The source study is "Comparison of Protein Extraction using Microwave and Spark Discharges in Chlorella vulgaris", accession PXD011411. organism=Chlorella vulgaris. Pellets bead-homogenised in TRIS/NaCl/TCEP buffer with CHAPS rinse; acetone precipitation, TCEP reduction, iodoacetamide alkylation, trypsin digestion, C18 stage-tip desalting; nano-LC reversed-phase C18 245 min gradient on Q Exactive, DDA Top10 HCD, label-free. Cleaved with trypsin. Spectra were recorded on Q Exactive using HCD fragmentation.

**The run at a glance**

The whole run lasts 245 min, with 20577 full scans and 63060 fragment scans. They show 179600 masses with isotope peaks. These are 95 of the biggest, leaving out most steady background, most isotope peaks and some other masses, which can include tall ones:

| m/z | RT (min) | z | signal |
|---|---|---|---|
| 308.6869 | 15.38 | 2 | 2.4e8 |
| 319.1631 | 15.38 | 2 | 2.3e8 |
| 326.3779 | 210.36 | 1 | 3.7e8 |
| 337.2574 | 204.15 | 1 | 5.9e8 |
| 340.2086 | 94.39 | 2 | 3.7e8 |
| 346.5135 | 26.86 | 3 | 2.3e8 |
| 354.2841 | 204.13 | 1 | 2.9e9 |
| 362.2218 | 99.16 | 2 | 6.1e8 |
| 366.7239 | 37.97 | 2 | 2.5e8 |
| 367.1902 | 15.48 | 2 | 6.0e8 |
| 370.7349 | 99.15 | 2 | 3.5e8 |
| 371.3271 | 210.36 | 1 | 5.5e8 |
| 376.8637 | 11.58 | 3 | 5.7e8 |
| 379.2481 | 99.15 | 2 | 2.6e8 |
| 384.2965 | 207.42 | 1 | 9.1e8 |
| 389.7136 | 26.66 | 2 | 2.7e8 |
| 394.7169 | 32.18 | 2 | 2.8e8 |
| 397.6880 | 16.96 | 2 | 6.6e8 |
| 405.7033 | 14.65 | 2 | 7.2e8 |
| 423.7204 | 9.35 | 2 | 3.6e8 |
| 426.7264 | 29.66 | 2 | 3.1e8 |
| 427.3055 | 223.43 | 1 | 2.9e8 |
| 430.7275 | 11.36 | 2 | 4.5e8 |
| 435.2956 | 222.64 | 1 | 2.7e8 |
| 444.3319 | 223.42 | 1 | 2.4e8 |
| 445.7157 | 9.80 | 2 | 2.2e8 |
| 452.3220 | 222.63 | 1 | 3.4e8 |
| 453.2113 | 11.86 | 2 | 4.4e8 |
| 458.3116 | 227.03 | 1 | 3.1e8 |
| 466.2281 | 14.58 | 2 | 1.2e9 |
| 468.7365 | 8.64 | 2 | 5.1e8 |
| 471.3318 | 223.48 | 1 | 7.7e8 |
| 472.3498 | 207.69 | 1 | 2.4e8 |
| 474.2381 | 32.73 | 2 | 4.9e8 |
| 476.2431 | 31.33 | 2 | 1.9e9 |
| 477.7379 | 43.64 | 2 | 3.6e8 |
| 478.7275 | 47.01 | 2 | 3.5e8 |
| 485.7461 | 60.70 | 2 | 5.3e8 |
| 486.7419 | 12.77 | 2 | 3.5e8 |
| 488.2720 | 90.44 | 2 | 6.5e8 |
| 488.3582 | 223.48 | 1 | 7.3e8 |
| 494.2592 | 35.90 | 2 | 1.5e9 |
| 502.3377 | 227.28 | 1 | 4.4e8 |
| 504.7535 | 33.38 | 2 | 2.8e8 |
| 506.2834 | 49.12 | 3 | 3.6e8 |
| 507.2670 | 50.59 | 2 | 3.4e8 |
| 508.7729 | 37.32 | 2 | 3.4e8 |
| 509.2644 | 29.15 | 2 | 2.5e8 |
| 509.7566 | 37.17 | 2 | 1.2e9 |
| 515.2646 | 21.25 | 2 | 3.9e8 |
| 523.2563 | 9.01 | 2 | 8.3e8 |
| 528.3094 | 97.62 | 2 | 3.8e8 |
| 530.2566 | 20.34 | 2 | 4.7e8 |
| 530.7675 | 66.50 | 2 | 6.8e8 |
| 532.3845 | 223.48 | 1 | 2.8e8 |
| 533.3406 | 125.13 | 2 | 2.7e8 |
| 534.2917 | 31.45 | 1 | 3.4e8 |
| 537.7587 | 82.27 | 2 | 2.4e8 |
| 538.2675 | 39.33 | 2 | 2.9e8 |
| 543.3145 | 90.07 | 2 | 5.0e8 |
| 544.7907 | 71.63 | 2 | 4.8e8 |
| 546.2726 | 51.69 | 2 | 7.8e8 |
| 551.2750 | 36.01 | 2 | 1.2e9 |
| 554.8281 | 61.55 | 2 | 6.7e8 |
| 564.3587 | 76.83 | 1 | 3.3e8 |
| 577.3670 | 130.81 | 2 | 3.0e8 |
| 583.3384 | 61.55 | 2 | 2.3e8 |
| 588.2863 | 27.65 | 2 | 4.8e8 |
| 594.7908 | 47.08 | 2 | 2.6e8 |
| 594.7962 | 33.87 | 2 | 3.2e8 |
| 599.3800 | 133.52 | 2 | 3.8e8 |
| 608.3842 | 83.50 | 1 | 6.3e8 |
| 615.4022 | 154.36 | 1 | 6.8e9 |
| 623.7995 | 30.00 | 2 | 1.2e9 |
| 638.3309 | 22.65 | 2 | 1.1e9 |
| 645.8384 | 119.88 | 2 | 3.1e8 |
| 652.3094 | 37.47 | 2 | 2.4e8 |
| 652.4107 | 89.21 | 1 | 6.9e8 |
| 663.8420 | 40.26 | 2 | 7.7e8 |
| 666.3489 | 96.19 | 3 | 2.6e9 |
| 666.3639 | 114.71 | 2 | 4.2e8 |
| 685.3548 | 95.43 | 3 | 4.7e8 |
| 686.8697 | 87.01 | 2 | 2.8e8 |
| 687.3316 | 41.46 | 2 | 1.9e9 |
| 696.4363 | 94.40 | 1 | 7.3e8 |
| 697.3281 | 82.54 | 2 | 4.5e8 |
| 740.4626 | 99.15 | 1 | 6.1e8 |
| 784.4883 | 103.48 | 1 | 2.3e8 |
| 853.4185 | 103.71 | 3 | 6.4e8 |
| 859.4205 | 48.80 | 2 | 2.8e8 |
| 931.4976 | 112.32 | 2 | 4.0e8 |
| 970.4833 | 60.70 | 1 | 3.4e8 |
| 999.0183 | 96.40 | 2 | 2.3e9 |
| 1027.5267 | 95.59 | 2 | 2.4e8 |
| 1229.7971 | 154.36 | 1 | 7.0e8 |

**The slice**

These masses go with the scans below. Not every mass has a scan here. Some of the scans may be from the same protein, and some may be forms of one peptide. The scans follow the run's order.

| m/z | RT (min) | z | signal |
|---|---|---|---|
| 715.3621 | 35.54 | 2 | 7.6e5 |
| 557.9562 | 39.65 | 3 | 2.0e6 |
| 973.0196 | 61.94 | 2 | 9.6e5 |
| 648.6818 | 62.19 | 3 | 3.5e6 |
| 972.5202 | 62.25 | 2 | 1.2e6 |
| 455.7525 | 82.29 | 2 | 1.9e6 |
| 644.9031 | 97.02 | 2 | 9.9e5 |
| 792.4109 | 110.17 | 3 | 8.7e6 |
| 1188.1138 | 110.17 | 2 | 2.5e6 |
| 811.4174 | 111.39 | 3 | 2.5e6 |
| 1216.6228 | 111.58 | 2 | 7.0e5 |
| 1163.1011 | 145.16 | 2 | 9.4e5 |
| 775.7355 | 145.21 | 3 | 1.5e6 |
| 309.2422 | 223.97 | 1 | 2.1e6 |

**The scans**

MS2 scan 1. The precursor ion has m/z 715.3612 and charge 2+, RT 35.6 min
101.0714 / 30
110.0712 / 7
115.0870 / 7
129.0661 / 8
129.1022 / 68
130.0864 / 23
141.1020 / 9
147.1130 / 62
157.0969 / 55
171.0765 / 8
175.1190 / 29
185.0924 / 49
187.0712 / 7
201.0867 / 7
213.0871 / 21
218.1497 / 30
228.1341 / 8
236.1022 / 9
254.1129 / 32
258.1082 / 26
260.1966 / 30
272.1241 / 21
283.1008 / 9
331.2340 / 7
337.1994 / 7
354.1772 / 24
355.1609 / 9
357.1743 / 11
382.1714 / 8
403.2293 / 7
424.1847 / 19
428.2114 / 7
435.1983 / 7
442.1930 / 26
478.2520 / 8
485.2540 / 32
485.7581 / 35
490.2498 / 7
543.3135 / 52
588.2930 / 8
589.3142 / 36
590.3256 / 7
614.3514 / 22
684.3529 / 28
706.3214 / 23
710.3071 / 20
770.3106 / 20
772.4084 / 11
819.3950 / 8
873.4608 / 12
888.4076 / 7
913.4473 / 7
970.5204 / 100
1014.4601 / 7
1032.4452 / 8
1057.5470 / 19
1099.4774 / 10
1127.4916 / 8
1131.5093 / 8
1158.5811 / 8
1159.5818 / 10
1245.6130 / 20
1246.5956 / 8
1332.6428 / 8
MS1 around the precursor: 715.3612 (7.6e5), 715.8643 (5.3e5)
Assigned peaks: 147.11 y1 | 218.15 y2 | 331.23 y3 | 543.31 y5 | 614.35 y6 | 772.41 y8 | 873.46 y9 | 970.52 y10 | 485.76 y10^2+ | 1057.55 y11 | 1158.58 y12 | 1245.61 y13 | 1332.64 y14 | 185.09 b2 | 272.12 b3 | 1099.48 b12 | 129.10 y1-18 | 130.09 y1-17 | 254.11 b3-18 | 355.16 b4-18 | 442.19 b5-18 | 157.10 a2 | 213.09 internal PD | 357.17 internal PTGT | 428.21 internal PTGTA | 1159.58 y12 isotope
Shortlist:
  PSSTSPTGTAPDIAK (firm, 99%)
Source protein: Uncharacterized protein (D9Q98_008196, A0A9D4YTB7)

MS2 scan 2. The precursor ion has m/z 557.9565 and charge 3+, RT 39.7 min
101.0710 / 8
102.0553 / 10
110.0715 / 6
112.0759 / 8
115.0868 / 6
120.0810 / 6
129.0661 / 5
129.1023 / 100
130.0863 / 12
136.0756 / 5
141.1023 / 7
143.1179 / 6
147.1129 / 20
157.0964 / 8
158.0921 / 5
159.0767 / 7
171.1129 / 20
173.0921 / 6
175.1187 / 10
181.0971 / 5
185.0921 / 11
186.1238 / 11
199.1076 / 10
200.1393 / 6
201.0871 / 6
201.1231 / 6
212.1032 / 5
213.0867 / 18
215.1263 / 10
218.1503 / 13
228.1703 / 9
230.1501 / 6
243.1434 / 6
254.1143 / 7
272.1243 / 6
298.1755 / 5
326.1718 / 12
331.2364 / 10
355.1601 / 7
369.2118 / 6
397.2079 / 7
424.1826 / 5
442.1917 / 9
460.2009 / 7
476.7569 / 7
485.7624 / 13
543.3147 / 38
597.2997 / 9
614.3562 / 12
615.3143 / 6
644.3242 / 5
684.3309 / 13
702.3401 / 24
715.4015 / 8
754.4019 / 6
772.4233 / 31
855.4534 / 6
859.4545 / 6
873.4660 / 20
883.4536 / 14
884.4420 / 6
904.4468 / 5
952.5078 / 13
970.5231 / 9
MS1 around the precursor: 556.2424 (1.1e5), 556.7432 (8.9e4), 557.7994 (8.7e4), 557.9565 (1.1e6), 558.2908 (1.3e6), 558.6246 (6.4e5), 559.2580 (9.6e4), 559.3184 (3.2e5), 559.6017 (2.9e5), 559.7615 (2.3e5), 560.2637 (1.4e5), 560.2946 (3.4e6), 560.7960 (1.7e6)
Against scan 1, the neutral mass is about 242.14 Da heavier. Shared peaks include that scan's y2, y3, y5, y6, y8, y9, y10 and y10^2+.
Assigned peaks: 147.11 y1 | 218.15 y2 | 331.24 y3 | 543.31 y5 | 614.36 y6 | 715.40 y7 | 772.42 y8 | 873.47 y9 | 970.52 y10 | 485.76 y10^2+ | 243.14 b3 | 615.31 b7 | 702.34 b8 | 129.10 y1-18 | 130.09 y1-17 | 200.14 y2-18 | 201.12 y2-17 | 754.40 y8-18 | 855.45 y9-18 | 952.51 y10-18 | 476.76 y10-18^2+ | 597.30 b7-18 | 684.33 b8-18 | 254.11 internal PSS-18 | 272.12 internal PSS | 326.17 internal PDI | 397.21 internal APDI | 460.20 internal PSSTS
Shortlist:
  GGKPSSTSPTGTAPDIAK (firm, 99%)
Source protein: Uncharacterized protein (D9Q98_008196, A0A9D4YTB7)

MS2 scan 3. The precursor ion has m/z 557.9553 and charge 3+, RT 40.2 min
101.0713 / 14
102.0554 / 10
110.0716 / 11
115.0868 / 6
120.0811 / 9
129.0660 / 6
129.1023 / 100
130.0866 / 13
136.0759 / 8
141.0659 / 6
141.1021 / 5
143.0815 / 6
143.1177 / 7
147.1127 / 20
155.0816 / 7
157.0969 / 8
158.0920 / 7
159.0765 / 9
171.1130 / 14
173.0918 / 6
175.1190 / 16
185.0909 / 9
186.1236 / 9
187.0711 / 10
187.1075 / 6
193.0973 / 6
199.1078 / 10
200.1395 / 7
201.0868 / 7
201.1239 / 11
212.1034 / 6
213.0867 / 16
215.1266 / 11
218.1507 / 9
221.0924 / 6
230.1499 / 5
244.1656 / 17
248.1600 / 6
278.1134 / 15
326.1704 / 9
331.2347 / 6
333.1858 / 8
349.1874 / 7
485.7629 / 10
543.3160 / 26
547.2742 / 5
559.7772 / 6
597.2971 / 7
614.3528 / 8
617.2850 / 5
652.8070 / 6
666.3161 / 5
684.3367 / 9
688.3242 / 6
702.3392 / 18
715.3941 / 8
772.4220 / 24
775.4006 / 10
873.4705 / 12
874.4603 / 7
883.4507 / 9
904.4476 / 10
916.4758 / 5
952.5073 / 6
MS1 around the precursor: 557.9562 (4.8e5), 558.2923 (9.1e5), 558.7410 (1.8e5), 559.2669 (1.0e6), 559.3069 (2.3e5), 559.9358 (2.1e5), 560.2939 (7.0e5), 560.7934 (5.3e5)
Same precursor as scan 2. The peaks in common include scan 2's y2, y3, y5, y6, y7, y8, y9 and y10^2+.
Assigned peaks: 147.11 y1 | 218.15 y2 | 331.23 y3 | 543.32 y5 | 614.35 y6 | 715.39 y7 | 772.42 y8 | 873.47 y9 | 485.76 y10^2+ | 702.34 b8 | 129.10 y1-18 | 130.09 y1-17 | 200.14 y2-18 | 201.12 y2-17 | 952.51 y10-18 | 597.30 b7-18 | 684.34 b8-18 | 326.17 internal PDI
Shortlist:
  GGKPSSTSPTGTAPDIAK (firm, 99%)
Source protein: Uncharacterized protein (D9Q98_008196, A0A9D4YTB7)

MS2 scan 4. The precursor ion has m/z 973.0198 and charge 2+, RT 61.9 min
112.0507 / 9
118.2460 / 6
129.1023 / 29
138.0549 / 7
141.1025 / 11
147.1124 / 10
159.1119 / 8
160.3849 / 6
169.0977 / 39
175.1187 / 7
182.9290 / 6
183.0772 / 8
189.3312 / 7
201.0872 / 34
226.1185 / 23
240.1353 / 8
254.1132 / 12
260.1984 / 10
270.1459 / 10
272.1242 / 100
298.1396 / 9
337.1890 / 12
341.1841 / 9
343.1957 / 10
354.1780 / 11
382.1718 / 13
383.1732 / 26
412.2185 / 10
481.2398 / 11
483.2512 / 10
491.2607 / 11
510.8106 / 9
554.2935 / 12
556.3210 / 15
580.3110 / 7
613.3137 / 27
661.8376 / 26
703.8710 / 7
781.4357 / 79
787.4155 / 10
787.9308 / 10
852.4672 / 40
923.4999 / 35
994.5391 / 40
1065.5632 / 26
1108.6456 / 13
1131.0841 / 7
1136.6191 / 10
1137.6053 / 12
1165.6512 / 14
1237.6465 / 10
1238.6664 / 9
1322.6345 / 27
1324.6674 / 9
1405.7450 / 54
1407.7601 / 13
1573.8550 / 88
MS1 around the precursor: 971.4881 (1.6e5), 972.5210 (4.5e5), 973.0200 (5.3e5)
Assigned peaks: 175.12 y1 | 556.32 y6 | 781.44 y8 | 852.47 y9 | 923.50 y10 | 994.54 y11 | 1065.56 y12 | 1136.62 y13 | 1237.65 y14 | 1405.75 y16 | 1573.86 y18 | 787.42 y18^2+ | 201.09 b2 | 272.12 b3 | 183.08 b2-18 | 254.11 b3-18 | 141.10 internal PA-28 | 169.10 internal PA | 226.12 internal PQ | 240.14 internal APA | 270.15 internal PAT | 337.19 internal PAPA | 341.18 internal APAT | 412.22 internal PATAA
Shortlist:
  EAAVPAPATAAAAAPQPAAAAR via the M+1 peak (firm, 99%)
Source protein: Uncharacterized protein (D9Q98_008196, A0A9D4YTB7)

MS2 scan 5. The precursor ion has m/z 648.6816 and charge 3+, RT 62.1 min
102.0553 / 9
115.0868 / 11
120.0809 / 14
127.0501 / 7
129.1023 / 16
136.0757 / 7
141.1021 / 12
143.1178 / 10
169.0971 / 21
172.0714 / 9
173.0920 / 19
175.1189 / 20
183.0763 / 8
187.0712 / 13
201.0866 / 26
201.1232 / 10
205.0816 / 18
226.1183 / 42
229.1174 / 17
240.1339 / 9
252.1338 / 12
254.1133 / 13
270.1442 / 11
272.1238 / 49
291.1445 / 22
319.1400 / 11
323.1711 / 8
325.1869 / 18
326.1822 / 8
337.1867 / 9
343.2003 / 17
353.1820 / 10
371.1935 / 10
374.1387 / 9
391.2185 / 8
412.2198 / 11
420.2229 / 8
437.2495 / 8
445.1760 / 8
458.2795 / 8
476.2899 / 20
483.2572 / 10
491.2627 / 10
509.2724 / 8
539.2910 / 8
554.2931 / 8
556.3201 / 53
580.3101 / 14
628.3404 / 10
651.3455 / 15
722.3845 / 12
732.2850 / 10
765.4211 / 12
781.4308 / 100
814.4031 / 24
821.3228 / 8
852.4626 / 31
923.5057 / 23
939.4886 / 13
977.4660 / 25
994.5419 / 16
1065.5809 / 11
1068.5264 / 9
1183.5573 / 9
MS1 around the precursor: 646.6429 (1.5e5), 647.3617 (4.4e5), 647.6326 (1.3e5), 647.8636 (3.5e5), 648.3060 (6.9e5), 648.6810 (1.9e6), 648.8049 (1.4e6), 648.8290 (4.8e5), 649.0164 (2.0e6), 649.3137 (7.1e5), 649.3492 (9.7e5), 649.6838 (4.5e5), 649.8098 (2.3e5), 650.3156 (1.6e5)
Assigned peaks: 175.12 y1 | 556.32 y6 | 781.43 y8 | 391.22 y8^2+ | 852.46 y9 | 923.51 y10 | 994.54 y11 | 1065.58 y12 | 201.09 b2 | 272.12 b3 | 371.19 b4 | 183.08 b2-18 | 254.11 b3-18 | 353.18 b4-18 | 102.06 a1 | 173.09 a2 | 343.20 a4 | 141.10 internal PA-28 | 169.10 internal PA | 226.12 internal PQ | 240.13 internal APA | 252.13 internal PAT-18 | 270.14 internal PAT | 323.17 internal PQP | 337.19 internal PAPA | 412.22 internal PATAA | 483.26 internal PATAAA | 509.27 internal PAPATA
Shortlist:
  EAAVPAPATAAAAAPQPAAAAR (firm, 99%)
Source protein: Uncharacterized protein (D9Q98_008196, A0A9D4YTB7)

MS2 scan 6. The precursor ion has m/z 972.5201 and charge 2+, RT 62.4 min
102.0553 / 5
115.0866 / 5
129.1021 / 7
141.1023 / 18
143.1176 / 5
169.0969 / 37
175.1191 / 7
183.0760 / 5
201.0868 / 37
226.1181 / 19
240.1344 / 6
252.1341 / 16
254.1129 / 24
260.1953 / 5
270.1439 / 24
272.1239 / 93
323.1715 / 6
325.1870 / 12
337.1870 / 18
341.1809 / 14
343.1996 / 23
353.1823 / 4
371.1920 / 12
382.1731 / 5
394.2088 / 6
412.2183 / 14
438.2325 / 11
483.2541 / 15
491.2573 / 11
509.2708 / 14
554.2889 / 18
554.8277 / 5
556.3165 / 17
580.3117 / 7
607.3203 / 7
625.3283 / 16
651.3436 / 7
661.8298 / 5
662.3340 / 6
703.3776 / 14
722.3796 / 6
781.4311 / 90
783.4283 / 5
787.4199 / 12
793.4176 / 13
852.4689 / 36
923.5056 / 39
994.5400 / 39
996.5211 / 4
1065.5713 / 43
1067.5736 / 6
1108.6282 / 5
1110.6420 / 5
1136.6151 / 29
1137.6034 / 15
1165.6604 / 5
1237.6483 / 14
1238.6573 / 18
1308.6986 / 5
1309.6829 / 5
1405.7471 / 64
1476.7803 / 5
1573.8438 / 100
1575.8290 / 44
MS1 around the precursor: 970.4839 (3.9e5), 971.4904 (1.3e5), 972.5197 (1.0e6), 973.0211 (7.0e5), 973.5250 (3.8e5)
The same neutral mass as scan 5, in a different charge state and at about the same time. Shared peaks include scan 5's b4, y1, y6, y8, y9, y10, y11 and y12.
Assigned peaks: 175.12 y1 | 556.32 y6 | 781.43 y8 | 852.47 y9 | 923.51 y10 | 994.54 y11 | 1065.57 y12 | 1136.62 y13 | 1237.65 y14 | 1308.70 y15 | 1405.75 y16 | 703.38 y16^2+ | 1476.78 y17 | 1573.84 y18 | 787.42 y18^2+ | 201.09 b2 | 272.12 b3 | 371.19 b4 | 183.08 b2-18 | 254.11 b3-18 | 353.18 b4-18 | 102.06 a1 | 343.20 a4 | 141.10 internal PA-28 | 169.10 internal PA | 226.12 internal PQ | 240.13 internal APA | 252.13 internal PAT-18 | 270.14 internal PAT | 323.17 internal PQP | 337.19 internal PAPA | 341.18 internal APAT | 394.21 internal APQP | 412.22 internal PATAA | 438.23 internal PAPAT | 483.25 internal PATAAA | 509.27 internal PAPATA | 1238.66 y14 isotope
Shortlist:
  EAAVPAPATAAAAAPQPAAAAR (firm, 99%)
Source protein: Uncharacterized protein (D9Q98_008196, A0A9D4YTB7)

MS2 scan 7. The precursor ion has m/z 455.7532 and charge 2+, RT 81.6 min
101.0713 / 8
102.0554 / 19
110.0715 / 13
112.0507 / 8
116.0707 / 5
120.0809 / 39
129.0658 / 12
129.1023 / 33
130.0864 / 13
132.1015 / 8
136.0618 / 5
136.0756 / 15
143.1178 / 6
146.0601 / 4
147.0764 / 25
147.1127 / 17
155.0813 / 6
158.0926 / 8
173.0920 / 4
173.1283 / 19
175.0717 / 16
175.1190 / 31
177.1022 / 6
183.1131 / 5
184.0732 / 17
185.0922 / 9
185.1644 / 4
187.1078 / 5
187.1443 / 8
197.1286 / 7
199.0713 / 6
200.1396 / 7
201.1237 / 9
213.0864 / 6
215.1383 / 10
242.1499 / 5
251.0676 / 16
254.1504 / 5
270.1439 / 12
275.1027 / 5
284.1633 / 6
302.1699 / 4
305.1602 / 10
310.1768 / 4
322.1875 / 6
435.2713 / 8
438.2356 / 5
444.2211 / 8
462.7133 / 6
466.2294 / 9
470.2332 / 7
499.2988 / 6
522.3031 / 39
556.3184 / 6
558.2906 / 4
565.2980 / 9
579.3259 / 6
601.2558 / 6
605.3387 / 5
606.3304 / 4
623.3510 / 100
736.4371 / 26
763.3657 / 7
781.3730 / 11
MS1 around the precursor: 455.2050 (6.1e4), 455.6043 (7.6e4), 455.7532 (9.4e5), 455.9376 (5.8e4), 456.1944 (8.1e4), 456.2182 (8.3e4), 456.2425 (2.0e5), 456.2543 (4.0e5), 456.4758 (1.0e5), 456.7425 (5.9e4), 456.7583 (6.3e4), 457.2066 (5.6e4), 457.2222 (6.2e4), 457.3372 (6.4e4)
Assigned peaks: 175.12 y1 | 322.19 y2 | 435.27 y3 | 522.30 y4 | 623.35 y5 | 736.44 y6 | 175.07 b2 | 158.09 y1-17 | 305.16 y2-17 | 605.34 y5-18 | 606.33 y5-17 | 270.14 b3-18 | 147.08 a2 | 173.13 internal SI-28 | 183.11 internal SI-18 | 187.14 internal IT-28 | 197.13 internal IT-18 | 201.12 internal SI | 215.14 internal IT | 302.17 internal SIT | 120.08 imm(F)
Shortlist:
  SSITSLFR (firm, 99%)
Source protein: Uncharacterized protein (D9Q98_008196, A0A9D4YTB7)

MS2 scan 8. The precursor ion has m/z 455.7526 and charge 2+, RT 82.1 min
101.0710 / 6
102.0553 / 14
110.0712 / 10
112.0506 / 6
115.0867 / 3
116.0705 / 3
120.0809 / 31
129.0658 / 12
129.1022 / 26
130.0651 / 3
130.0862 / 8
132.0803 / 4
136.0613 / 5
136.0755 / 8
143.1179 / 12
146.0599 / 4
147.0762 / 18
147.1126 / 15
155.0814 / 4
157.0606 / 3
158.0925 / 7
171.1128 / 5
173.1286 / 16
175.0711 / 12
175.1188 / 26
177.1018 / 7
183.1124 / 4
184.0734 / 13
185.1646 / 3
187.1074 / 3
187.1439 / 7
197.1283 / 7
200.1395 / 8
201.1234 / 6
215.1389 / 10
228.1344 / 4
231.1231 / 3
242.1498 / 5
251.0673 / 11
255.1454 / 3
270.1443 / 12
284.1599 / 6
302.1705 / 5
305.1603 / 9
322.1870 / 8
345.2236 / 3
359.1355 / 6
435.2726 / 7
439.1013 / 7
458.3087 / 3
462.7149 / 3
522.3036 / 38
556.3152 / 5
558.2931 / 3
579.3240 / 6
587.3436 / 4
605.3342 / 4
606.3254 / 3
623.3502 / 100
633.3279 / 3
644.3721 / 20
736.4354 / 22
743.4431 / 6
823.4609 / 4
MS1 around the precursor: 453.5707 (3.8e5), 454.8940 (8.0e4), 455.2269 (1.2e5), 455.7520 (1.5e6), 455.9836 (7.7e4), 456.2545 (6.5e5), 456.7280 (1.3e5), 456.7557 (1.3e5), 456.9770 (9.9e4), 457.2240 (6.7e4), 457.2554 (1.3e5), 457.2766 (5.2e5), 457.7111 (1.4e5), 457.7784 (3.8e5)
Same precursor as scan 7. The peaks in common include that scan's b2, y1, y2, y3, y4, y5 and y6.
Assigned peaks: 175.12 y1 | 322.19 y2 | 435.27 y3 | 522.30 y4 | 623.35 y5 | 736.44 y6 | 823.46 y7 | 175.07 b2 | 158.09 y1-17 | 305.16 y2-17 | 605.33 y5-18 | 606.33 y5-17 | 157.06 b2-18 | 270.14 b3-18 | 147.08 a2 | 173.13 internal SI-28 | 183.11 internal SI-18 | 187.14 internal IT-28 | 197.13 internal IT-18 | 201.12 internal SI | 215.14 internal IT | 284.16 internal SIT-18 | 302.17 internal SIT | 120.08 imm(F)
Shortlist:
  SSITSLFR (firm, 99%)
Source protein: Uncharacterized protein (D9Q98_008196, A0A9D4YTB7)

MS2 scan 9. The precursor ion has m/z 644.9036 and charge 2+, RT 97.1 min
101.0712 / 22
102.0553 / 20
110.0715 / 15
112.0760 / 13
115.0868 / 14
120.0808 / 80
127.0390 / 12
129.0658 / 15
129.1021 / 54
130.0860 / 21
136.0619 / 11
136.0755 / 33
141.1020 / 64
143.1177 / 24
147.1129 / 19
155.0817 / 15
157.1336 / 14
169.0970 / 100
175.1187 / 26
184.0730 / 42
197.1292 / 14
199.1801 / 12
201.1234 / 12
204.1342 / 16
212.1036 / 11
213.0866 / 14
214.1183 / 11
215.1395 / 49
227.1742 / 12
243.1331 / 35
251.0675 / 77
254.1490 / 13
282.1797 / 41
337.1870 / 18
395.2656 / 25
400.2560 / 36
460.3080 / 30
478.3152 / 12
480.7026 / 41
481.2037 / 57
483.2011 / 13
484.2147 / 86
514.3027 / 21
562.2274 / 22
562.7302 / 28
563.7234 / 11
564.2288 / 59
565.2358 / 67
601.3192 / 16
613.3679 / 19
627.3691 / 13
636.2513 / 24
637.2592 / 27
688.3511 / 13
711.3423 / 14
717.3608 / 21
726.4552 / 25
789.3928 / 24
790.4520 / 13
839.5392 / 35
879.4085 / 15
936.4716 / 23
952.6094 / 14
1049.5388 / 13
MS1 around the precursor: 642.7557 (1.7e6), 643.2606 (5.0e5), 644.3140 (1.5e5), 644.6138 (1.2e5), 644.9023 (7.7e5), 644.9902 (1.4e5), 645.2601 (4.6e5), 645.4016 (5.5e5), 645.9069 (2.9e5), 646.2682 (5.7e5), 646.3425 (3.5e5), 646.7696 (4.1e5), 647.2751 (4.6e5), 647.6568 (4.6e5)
Assigned peaks: 147.11 y1 | 204.13 y2 | 400.26 y4 | 514.30 y5 | 613.37 y6 | 726.46 y7 | 839.54 y8 | 169.10 b2 | 337.19 b4 | 129.10 y1-18 | 130.09 y1-17 | 141.10 a2 | 254.15 internal PVG | 282.18 internal PAI | 395.27 internal PAIL
Shortlist:
  PAPAILLVNPVGK (firm, 99%)
Source protein: Uncharacterized protein (D9Q98_008196, A0A9D4YTB7)

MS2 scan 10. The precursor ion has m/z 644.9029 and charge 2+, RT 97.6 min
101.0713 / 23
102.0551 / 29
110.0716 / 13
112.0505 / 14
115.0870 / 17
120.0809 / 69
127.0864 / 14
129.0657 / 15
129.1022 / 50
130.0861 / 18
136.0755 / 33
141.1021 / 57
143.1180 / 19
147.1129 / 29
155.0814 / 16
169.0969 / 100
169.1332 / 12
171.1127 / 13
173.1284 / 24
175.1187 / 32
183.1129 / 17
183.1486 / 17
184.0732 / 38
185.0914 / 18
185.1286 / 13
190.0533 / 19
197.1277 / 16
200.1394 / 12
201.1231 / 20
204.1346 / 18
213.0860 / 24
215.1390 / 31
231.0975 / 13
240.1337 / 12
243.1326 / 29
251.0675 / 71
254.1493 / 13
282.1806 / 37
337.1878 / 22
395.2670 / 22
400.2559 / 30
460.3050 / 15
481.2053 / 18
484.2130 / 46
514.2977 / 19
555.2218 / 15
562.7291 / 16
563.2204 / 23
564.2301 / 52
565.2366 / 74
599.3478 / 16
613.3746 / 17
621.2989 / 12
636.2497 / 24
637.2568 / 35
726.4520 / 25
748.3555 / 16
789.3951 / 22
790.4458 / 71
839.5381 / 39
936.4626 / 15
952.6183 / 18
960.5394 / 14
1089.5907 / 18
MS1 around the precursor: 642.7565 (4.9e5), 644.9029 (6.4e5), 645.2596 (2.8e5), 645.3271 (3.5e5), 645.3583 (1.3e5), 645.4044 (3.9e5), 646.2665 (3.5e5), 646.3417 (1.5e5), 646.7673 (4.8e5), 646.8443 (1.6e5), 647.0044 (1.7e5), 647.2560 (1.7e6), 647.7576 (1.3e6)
The same precursor as scan 9. The peaks in common include that scan's b2, b4, y1, y2, y4, y5, y7 and y8.
Assigned peaks: 147.11 y1 | 204.13 y2 | 400.26 y4 | 514.30 y5 | 726.45 y7 | 839.54 y8 | 952.62 y9 | 169.10 b2 | 337.19 b4 | 129.10 y1-18 | 130.09 y1-17 | 141.10 a2 | 240.13 internal APA | 254.15 internal PVG | 282.18 internal PAI | 395.27 internal PAIL
Shortlist:
  PAPAILLVNPVGK (firm, 99%)
Source protein: Uncharacterized protein (D9Q98_008196, A0A9D4YTB7)

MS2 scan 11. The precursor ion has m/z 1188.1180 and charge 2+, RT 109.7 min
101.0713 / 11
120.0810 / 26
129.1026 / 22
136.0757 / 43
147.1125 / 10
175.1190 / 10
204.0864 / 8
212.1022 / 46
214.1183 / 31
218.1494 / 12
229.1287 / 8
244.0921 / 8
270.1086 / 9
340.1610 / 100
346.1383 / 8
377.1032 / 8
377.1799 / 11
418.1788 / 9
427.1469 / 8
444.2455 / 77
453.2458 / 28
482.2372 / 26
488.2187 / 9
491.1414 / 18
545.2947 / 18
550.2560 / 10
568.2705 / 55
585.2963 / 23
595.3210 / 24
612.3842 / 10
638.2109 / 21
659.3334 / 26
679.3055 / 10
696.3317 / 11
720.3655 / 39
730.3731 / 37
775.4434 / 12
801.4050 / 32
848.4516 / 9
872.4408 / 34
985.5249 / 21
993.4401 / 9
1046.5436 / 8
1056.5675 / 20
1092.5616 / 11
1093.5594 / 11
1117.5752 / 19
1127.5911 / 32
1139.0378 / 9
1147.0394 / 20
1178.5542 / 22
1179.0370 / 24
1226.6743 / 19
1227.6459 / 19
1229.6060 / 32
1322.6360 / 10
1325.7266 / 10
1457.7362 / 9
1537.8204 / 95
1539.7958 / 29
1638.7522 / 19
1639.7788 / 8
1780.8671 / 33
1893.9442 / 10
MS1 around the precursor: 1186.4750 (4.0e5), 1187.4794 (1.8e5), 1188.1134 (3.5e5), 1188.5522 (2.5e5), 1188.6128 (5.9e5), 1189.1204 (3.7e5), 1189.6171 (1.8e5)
Assigned peaks: 147.11 y1 | 218.15 y2 | 444.25 y4 | 545.29 y5 | 659.33 y6 | 730.37 y7 | 801.41 y8 | 872.44 y9 | 985.52 y10 | 1056.57 y11 | 1127.59 y12 | 1226.67 y13 | 1325.73 y14 | 1537.82 y16 | 482.24 b5 | 595.32 b6 | 129.10 y1-18 | 214.12 internal AAA | 340.16 internal PNQ | 453.25 internal PNQI | 568.27 internal PNQID | 696.33 internal PNQIDQ | 101.07 imm(Q)
Shortlist:
  AAPNQIDQPDVVAALAAANTPEAK (firm, 99%)
Source protein: Uncharacterized protein (D9Q98_007336, A0A9D4TLC4)

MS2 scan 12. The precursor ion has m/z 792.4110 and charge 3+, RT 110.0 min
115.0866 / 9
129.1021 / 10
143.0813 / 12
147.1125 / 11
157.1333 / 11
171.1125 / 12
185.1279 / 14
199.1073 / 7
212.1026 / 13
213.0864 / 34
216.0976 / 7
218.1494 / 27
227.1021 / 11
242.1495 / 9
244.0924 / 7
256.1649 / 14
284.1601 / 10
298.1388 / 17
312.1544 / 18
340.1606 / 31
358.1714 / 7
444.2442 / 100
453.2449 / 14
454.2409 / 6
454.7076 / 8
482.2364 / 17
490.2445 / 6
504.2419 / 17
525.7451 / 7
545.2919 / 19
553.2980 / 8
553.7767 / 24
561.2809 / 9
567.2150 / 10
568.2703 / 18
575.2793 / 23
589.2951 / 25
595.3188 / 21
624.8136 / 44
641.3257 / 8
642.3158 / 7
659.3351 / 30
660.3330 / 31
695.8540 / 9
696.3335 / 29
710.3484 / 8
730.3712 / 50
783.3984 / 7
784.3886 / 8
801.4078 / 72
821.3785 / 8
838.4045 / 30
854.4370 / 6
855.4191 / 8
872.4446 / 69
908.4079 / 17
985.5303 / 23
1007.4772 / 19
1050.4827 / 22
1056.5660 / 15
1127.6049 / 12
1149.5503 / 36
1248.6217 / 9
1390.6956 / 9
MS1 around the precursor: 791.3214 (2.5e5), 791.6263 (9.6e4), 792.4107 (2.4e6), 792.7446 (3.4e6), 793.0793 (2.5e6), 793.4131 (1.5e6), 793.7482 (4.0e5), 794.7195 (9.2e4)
The same neutral mass as scan 11, at another charge and at about the same time. Shared peaks include that scan's y5, y6, y7, y8, y9, y10, y11 and y12.
Assigned peaks: 147.11 y1 | 218.15 y2 | 444.24 y4 | 545.29 y5 | 659.34 y6 | 730.37 y7 | 801.41 y8 | 872.44 y9 | 985.53 y10 | 1056.57 y11 | 1127.60 y12 | 143.08 b2 | 482.24 b5 | 595.32 b6 | 710.35 b7 | 838.40 b8 | 1050.48 b10 | 1149.55 b11 | 1248.62 b12 | 1390.70 b14 | 129.10 y1-18 | 641.33 y6-18 | 783.40 y8-18 | 784.39 y8-17 | 854.44 y9-18 | 855.42 y9-17 | 821.38 b8-17 | 115.09 a2 | 454.24 a5 | 157.13 internal AL-28 | 171.11 internal VA | 185.13 internal AL | 199.11 internal TP | 212.10 internal PN | 213.09 internal PD | 216.10 internal NT | 227.10 internal PE | 242.15 internal QI | 244.09 internal DQ | 256.16 internal AAL | 298.14 internal PEA | 312.15 internal PDV | 340.16 internal PNQ | 358.17 internal AANT | 453.24 internal PNQI | 553.30 internal PDVVAA | 568.27 internal PNQID | 696.33 internal PNQIDQ
Shortlist:
  AAPNQIDQPDVVAALAAANTPEAK (firm, 99%)
Source protein: Uncharacterized protein (D9Q98_007336, A0A9D4TLC4)

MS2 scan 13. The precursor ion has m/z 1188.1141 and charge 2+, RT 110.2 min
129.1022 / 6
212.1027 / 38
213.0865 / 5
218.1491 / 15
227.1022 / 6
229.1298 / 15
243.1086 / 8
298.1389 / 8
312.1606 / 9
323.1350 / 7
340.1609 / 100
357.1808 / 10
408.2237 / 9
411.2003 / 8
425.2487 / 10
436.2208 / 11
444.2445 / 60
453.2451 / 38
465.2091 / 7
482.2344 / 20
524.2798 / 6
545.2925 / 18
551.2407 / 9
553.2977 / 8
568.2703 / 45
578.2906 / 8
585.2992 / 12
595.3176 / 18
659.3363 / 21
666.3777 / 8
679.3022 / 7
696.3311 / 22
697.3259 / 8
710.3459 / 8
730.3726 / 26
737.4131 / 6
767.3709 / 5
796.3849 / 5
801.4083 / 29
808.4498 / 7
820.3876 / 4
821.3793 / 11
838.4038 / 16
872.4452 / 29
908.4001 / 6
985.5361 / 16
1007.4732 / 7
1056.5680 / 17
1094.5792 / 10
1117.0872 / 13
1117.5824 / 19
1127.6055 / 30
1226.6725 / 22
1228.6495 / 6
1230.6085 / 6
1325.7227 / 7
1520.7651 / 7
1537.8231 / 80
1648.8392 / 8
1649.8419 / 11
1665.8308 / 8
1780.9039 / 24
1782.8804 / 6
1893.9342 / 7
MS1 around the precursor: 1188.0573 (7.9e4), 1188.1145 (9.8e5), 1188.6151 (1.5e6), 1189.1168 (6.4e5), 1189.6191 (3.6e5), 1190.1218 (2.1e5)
The same neutral mass as scan 12, in a different charge state and at about the same time. Recurring here: scan 12's y5, y6, y7, y8, y9, y10, y11 and y12.
Assigned peaks: 218.15 y2 | 444.24 y4 | 545.29 y5 | 659.34 y6 | 730.37 y7 | 801.41 y8 | 872.45 y9 | 985.54 y10 | 1056.57 y11 | 1127.61 y12 | 1226.67 y13 | 1537.82 y16 | 1780.90 y18 | 482.23 b5 | 595.32 b6 | 710.35 b7 | 838.40 b8 | 129.10 y1-18 | 1648.84 y17-17 | 465.21 b5-17 | 578.29 b6-17 | 820.39 b8-18 | 821.38 b8-17 | 1230.61 b12-18 | 212.10 internal PN | 213.09 internal PD | 227.10 internal PE | 243.11 internal NQ | 298.14 internal PEA | 340.16 internal PNQ | 411.20 internal APNQ | 453.25 internal PNQI | 553.30 internal PDVVAA | 568.27 internal PNQID | 696.33 internal PNQIDQ | 1649.84 y17-17 isotope
Shortlist:
  AAPNQIDQPDVVAALAAANTPEAK (firm, 99%)
Source protein: Uncharacterized protein (D9Q98_007336, A0A9D4TLC4)

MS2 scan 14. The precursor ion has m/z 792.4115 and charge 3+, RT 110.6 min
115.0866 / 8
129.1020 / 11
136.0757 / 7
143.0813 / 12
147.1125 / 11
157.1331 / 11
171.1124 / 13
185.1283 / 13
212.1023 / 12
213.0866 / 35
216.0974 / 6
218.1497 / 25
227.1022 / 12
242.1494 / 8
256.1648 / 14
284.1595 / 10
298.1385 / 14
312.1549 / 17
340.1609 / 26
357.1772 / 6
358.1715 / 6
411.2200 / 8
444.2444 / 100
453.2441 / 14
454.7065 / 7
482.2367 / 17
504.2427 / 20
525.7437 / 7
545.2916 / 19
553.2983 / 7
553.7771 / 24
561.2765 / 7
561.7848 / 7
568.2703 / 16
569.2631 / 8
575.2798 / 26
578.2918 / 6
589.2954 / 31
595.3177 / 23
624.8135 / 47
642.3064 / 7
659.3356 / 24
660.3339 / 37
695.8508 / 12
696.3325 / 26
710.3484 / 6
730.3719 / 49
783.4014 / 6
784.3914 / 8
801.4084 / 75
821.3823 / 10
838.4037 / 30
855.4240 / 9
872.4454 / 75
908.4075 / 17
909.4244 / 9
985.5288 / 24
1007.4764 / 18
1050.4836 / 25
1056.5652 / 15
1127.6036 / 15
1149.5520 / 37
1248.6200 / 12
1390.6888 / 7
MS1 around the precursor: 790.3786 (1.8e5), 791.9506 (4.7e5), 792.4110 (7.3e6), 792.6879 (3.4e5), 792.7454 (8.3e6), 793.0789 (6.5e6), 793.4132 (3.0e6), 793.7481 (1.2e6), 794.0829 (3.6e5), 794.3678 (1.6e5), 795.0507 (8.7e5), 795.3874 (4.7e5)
Same neutral mass as scan 13, at another charge and at about the same time. The peaks in common include that scan's y5, y6, y7, y8, y9, y10, y11 and y12.
Assigned peaks: 147.11 y1 | 218.15 y2 | 444.24 y4 | 545.29 y5 | 659.34 y6 | 730.37 y7 | 801.41 y8 | 872.45 y9 | 985.53 y10 | 1056.57 y11 | 1127.60 y12 | 143.08 b2 | 482.24 b5 | 595.32 b6 | 710.35 b7 | 838.40 b8 | 1050.48 b10 | 1149.55 b11 | 1248.62 b12 | 1390.69 b14 | 129.10 y1-18 | 642.31 y6-17 | 357.18 y7-17^2+ | 783.40 y8-18 | 855.42 y9-17 | 578.29 b6-17 | 821.38 b8-17 | 115.09 a2 | 157.13 internal AL-28 | 171.11 internal VA | 185.13 internal AL | 212.10 internal PN | 213.09 internal PD | 216.10 internal NT | 227.10 internal PE | 242.15 internal QI | 256.16 internal AAL | 298.14 internal PEA | 312.15 internal PDV | 340.16 internal PNQ | 358.17 internal AANT | 411.22 internal PDVV | 453.24 internal PNQI | 553.30 internal PDVVAA | 568.27 internal PNQID | 696.33 internal PNQIDQ
Shortlist:
  AAPNQIDQPDVVAALAAANTPEAK (firm, 99%)
Source protein: Uncharacterized protein (D9Q98_007336, A0A9D4TLC4)

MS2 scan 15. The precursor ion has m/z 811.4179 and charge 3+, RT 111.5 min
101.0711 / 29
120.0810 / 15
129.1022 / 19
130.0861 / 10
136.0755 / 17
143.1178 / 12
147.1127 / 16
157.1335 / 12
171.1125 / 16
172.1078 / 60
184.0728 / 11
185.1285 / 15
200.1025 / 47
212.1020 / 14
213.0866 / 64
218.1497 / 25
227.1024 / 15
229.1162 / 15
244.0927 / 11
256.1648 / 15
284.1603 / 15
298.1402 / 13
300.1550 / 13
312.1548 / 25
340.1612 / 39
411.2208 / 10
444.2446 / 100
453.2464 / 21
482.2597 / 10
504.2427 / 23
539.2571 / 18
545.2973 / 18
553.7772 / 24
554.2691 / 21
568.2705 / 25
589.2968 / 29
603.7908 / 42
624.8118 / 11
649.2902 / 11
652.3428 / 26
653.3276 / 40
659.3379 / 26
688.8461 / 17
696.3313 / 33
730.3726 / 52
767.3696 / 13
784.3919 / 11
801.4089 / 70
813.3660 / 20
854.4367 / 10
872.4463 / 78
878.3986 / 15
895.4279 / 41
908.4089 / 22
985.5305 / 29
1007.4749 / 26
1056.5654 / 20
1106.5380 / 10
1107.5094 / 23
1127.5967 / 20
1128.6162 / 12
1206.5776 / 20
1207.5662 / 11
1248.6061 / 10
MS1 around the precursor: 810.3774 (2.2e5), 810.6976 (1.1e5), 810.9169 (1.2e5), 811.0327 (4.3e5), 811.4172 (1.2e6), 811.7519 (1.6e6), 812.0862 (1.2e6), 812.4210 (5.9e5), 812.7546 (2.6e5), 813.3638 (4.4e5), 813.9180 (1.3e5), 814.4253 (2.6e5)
Relative to scan 11, the neutral mass is about 57.01 Da heavier. The peaks in common include scan 11's y5, y6, y7, y8, y9, y10, y11 and y12. Shifted by that mass: scan 11's b5 to 539.26, b6 to 652.34.
Assigned peaks: 147.11 y1 | 218.15 y2 | 444.24 y4 | 545.30 y5 | 659.34 y6 | 730.37 y7 | 801.41 y8 | 872.45 y9 | 985.53 y10 | 1056.57 y11 | 1127.60 y12 | 200.10 b2 | 539.26 b5 | 652.34 b6 | 767.37 b7 | 895.43 b8 | 1107.51 b10 | 1206.58 b11 | 129.10 y1-18 | 130.09 y1-17 | 784.39 y8-17 | 854.44 y9-18 | 878.40 b8-17 | 101.07 a1 | 172.11 a2 | 143.12 internal VA-28 | 157.13 internal AL-28 | 171.11 internal VA | 185.13 internal AL | 212.10 internal PN | 213.09 internal PD | 227.10 internal PE | 229.12 internal ID | 244.09 internal DQ | 256.16 internal AAL | 298.14 internal PEA | 312.15 internal PDV | 340.16 internal PNQ | 411.22 internal PDVV | 453.25 internal PNQI | 482.26 internal PDVVA | 568.27 internal PNQID | 696.33 internal PNQIDQ
Shortlist:
  (+57.02)-AAPNQIDQPDVVAALAAANTPEAK (tentative, 55%)
Source protein: Uncharacterized protein (D9Q98_007336, A0A9D4TLC4), if the peptide is right

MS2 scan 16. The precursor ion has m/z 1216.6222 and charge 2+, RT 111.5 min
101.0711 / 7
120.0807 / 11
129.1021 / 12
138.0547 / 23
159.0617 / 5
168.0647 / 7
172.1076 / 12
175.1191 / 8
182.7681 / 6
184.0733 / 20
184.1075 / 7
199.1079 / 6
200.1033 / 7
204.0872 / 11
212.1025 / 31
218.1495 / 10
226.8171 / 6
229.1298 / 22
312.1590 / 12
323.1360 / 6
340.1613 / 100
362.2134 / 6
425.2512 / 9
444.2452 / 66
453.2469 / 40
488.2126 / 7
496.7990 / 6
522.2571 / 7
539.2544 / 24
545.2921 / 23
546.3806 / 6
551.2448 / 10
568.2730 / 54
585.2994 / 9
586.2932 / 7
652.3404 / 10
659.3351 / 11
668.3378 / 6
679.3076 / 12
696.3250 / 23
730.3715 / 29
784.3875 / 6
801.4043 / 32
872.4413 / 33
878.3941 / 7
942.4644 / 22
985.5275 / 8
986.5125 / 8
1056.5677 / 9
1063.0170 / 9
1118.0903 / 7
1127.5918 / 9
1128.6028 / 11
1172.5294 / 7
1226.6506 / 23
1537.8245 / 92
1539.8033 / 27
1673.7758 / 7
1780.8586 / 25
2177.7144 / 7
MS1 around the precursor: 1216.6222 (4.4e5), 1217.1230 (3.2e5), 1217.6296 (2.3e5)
Relative to scan 11, this peptide measures about 57.01 Da heavier. The peaks in common include scan 11's y6, y7, y8, y9, y10, y11, y12 and y16. Moved by the same mass: scan 11's b5 to 539.25, b6 to 652.34.
Assigned peaks: 218.15 y2 | 444.25 y4 | 545.29 y5 | 659.34 y6 | 730.37 y7 | 801.40 y8 | 872.44 y9 | 985.53 y10 | 1056.57 y11 | 1127.59 y12 | 1537.82 y16 | 200.10 b2 | 539.25 b5 | 652.34 b6 | 129.10 y1-18 | 784.39 y8-17 | 878.39 b8-17 | 101.07 a1 | 172.11 a2 | 184.11 internal PN-28 | 199.11 internal TP | 212.10 internal PN | 340.16 internal PNQ | 453.25 internal PNQI | 568.27 internal PNQID | 696.33 internal PNQIDQ | 1128.60 y12 isotope
Shortlist:
  (+57.02)-AAPNQIDQPDVVAALAAANTPEAK (tentative, 60%)
Source protein: Uncharacterized protein (D9Q98_007336, A0A9D4TLC4), if the peptide is right

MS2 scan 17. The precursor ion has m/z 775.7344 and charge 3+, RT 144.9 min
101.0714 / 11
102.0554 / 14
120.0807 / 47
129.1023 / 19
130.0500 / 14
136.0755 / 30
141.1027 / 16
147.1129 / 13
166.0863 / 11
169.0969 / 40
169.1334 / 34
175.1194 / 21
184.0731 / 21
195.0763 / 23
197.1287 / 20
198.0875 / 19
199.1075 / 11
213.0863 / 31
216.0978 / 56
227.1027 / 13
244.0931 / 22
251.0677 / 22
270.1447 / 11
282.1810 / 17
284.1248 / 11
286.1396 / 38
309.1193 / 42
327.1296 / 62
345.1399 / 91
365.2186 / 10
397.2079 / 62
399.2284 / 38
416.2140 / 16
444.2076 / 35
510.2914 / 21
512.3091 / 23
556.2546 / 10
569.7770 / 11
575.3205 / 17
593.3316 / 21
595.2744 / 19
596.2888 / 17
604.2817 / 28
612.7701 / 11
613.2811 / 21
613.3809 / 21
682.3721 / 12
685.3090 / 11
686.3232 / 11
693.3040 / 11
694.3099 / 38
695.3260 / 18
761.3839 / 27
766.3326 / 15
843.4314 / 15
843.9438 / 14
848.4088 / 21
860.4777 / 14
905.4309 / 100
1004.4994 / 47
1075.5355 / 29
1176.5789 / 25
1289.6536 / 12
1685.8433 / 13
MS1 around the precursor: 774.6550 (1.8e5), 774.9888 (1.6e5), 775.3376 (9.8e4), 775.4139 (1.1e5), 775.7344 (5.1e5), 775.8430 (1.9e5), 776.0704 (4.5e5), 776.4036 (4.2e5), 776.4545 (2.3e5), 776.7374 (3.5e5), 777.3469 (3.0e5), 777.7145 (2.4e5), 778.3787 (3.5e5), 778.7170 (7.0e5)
Assigned peaks: 175.12 y1 | 575.32 y5 | 761.38 y7 | 848.41 y8 | 905.43 y9 | 1004.50 y10 | 1075.54 y11 | 1176.58 y12 | 1289.65 y13 | 1685.84 y17 | 843.43 y17^2+ | 130.05 b1 | 345.14 b3 | 444.21 b4 | 213.09 b2-18 | 327.13 b3-18 | 102.06 a1 | 416.21 a4 | 282.18 internal PAL | 365.22 internal PVPA | 397.21 internal PALD | 510.29 internal PALDL | 593.33 internal PVPALD
Shortlist:
  (+42.01)-STNVPVPALDLTAVGSGESELAR (firm, 99%)
Source protein: Uncharacterized protein (D9Q98_008196, A0A9D4YTB7)

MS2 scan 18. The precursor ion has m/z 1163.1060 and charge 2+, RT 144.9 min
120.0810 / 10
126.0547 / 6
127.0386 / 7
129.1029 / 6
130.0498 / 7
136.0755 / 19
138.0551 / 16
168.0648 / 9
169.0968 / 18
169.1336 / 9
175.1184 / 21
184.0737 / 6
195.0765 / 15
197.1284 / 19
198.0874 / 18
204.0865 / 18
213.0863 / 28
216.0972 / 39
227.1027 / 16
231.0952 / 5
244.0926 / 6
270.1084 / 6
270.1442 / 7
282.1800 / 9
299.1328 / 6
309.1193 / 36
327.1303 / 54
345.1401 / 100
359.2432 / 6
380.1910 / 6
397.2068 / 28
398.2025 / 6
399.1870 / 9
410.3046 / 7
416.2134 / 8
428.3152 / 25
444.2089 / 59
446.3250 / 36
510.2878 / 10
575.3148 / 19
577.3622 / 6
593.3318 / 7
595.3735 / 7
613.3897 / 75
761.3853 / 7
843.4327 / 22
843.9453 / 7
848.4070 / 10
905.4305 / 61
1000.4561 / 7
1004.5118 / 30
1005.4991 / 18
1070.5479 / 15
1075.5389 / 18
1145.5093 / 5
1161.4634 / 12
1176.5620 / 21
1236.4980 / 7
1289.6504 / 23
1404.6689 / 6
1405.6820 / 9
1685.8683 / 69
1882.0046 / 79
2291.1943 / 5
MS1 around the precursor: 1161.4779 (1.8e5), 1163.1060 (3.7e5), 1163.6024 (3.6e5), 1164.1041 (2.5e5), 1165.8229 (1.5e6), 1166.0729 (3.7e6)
The same neutral mass as scan 17, at another charge and at about the same time. Recurring here: scan 17's y8, y9, y10, y11, y12, y13, y17 and y17^2+.
Assigned peaks: 175.12 y1 | 359.24 y3 | 575.31 y5 | 761.39 y7 | 848.41 y8 | 905.43 y9 | 1004.51 y10 | 1075.54 y11 | 1176.56 y12 | 1289.65 y13 | 1404.67 y14 | 1685.87 y17 | 843.43 y17^2+ | 1882.00 y19 | 130.05 b1 | 231.10 b2 | 345.14 b3 | 444.21 b4 | 213.09 b2-18 | 327.13 b3-18 | 416.21 a4 | 169.10 internal PA | 169.13 internal VP-28 | 197.13 internal VP | 198.09 internal TN-18 | 216.10 internal TN | 282.18 internal PAL | 397.21 internal PALD | 510.29 internal PALDL | 593.33 internal PVPALD | 1405.68 y14 isotope
Shortlist:
  (+42.01)-STNVPVPALDLTAVGSGESELAR (good, 90%)
Source protein: Uncharacterized protein (D9Q98_008196, A0A9D4YTB7)

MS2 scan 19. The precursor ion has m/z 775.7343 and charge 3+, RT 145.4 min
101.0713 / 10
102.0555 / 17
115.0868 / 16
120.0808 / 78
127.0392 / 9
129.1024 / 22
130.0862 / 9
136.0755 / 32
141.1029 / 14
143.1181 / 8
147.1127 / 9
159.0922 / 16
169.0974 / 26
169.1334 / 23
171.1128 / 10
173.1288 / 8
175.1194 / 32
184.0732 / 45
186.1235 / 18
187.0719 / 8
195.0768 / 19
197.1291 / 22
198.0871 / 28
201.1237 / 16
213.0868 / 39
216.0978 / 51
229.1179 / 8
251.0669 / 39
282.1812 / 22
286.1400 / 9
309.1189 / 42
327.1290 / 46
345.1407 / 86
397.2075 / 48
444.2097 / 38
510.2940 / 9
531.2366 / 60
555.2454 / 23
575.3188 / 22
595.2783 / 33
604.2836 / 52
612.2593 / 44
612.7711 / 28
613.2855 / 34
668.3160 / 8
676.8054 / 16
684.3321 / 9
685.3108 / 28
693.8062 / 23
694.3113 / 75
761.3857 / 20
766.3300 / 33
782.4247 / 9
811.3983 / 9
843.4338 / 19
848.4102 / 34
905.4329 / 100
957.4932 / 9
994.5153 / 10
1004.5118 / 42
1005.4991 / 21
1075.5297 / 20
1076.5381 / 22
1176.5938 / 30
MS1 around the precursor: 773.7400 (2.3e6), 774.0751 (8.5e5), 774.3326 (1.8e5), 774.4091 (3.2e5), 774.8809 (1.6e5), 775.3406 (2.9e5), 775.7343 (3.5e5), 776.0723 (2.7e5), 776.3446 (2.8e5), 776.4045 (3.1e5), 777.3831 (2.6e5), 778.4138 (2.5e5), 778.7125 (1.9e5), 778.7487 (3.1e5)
Same precursor as scan 17. The peaks in common include that scan's y5, y7, y8, y9, y10, y11, y12 and y17^2+.
Assigned peaks: 175.12 y1 | 575.32 y5 | 761.39 y7 | 848.41 y8 | 905.43 y9 | 1004.51 y10 | 1075.53 y11 | 1176.59 y12 | 843.43 y17^2+ | 345.14 b3 | 444.21 b4 | 213.09 b2-18 | 327.13 b3-18 | 102.06 a1 | 282.18 internal PAL | 397.21 internal PALD | 510.29 internal PALDL | 1076.54 y11 isotope
Shortlist:
  (+42.01)-STNVPVPALDLTAVGSGESELAR (firm, 99%)
Source protein: Uncharacterized protein (D9Q98_008196, A0A9D4YTB7)

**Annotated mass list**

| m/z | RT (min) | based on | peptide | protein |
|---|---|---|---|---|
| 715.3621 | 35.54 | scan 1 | PSSTSPTGTAPDIAK | Uncharacterized protein (A0A9D4YTB7) |
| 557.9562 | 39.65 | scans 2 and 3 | GGKPSSTSPTGTAPDIAK | Uncharacterized protein (A0A9D4YTB7) |
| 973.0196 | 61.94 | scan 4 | EAAVPAPATAAAAAPQPAAAAR via the M+1 peak | Uncharacterized protein (A0A9D4YTB7) |
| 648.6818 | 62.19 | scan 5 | EAAVPAPATAAAAAPQPAAAAR | Uncharacterized protein (A0A9D4YTB7) |
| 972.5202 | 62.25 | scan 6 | EAAVPAPATAAAAAPQPAAAAR | Uncharacterized protein (A0A9D4YTB7) |
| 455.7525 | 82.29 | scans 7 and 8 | SSITSLFR | Uncharacterized protein (A0A9D4YTB7) |
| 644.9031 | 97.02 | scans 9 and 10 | PAPAILLVNPVGK | Uncharacterized protein (A0A9D4YTB7) |
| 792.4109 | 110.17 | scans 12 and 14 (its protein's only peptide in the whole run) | AAPNQIDQPDVVAALAAANTPEAK | Uncharacterized protein (A0A9D4TLC4) (rests on one peptide) |
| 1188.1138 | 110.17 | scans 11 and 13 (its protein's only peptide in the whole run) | AAPNQIDQPDVVAALAAANTPEAK | Uncharacterized protein (A0A9D4TLC4) (rests on one peptide) |
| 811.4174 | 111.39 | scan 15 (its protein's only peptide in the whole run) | (+57.02)-AAPNQIDQPDVVAALAAANTPEAK (uncertain) | Uncharacterized protein (A0A9D4TLC4), if the peptide is right (rests on one peptide) |
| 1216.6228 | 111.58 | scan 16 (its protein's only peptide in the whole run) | (+57.02)-AAPNQIDQPDVVAALAAANTPEAK (uncertain) | Uncharacterized protein (A0A9D4TLC4), if the peptide is right (rests on one peptide) |
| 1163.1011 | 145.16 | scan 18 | (+42.01)-STNVPVPALDLTAVGSGESELAR | Uncharacterized protein (A0A9D4YTB7) |
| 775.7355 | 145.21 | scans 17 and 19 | (+42.01)-STNVPVPALDLTAVGSGESELAR | Uncharacterized protein (A0A9D4YTB7) |
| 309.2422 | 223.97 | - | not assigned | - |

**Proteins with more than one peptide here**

- Scans 1, 2, 3, 4, 5, 6, 7, 8, 9, 10, 17, 18 and 19: 6 peptides of Uncharacterized protein (D9Q98_008196, A0A9D4YTB7). These scans cover residues 2-24, 44-69, 78-99 and 320-332 of its 338 residues.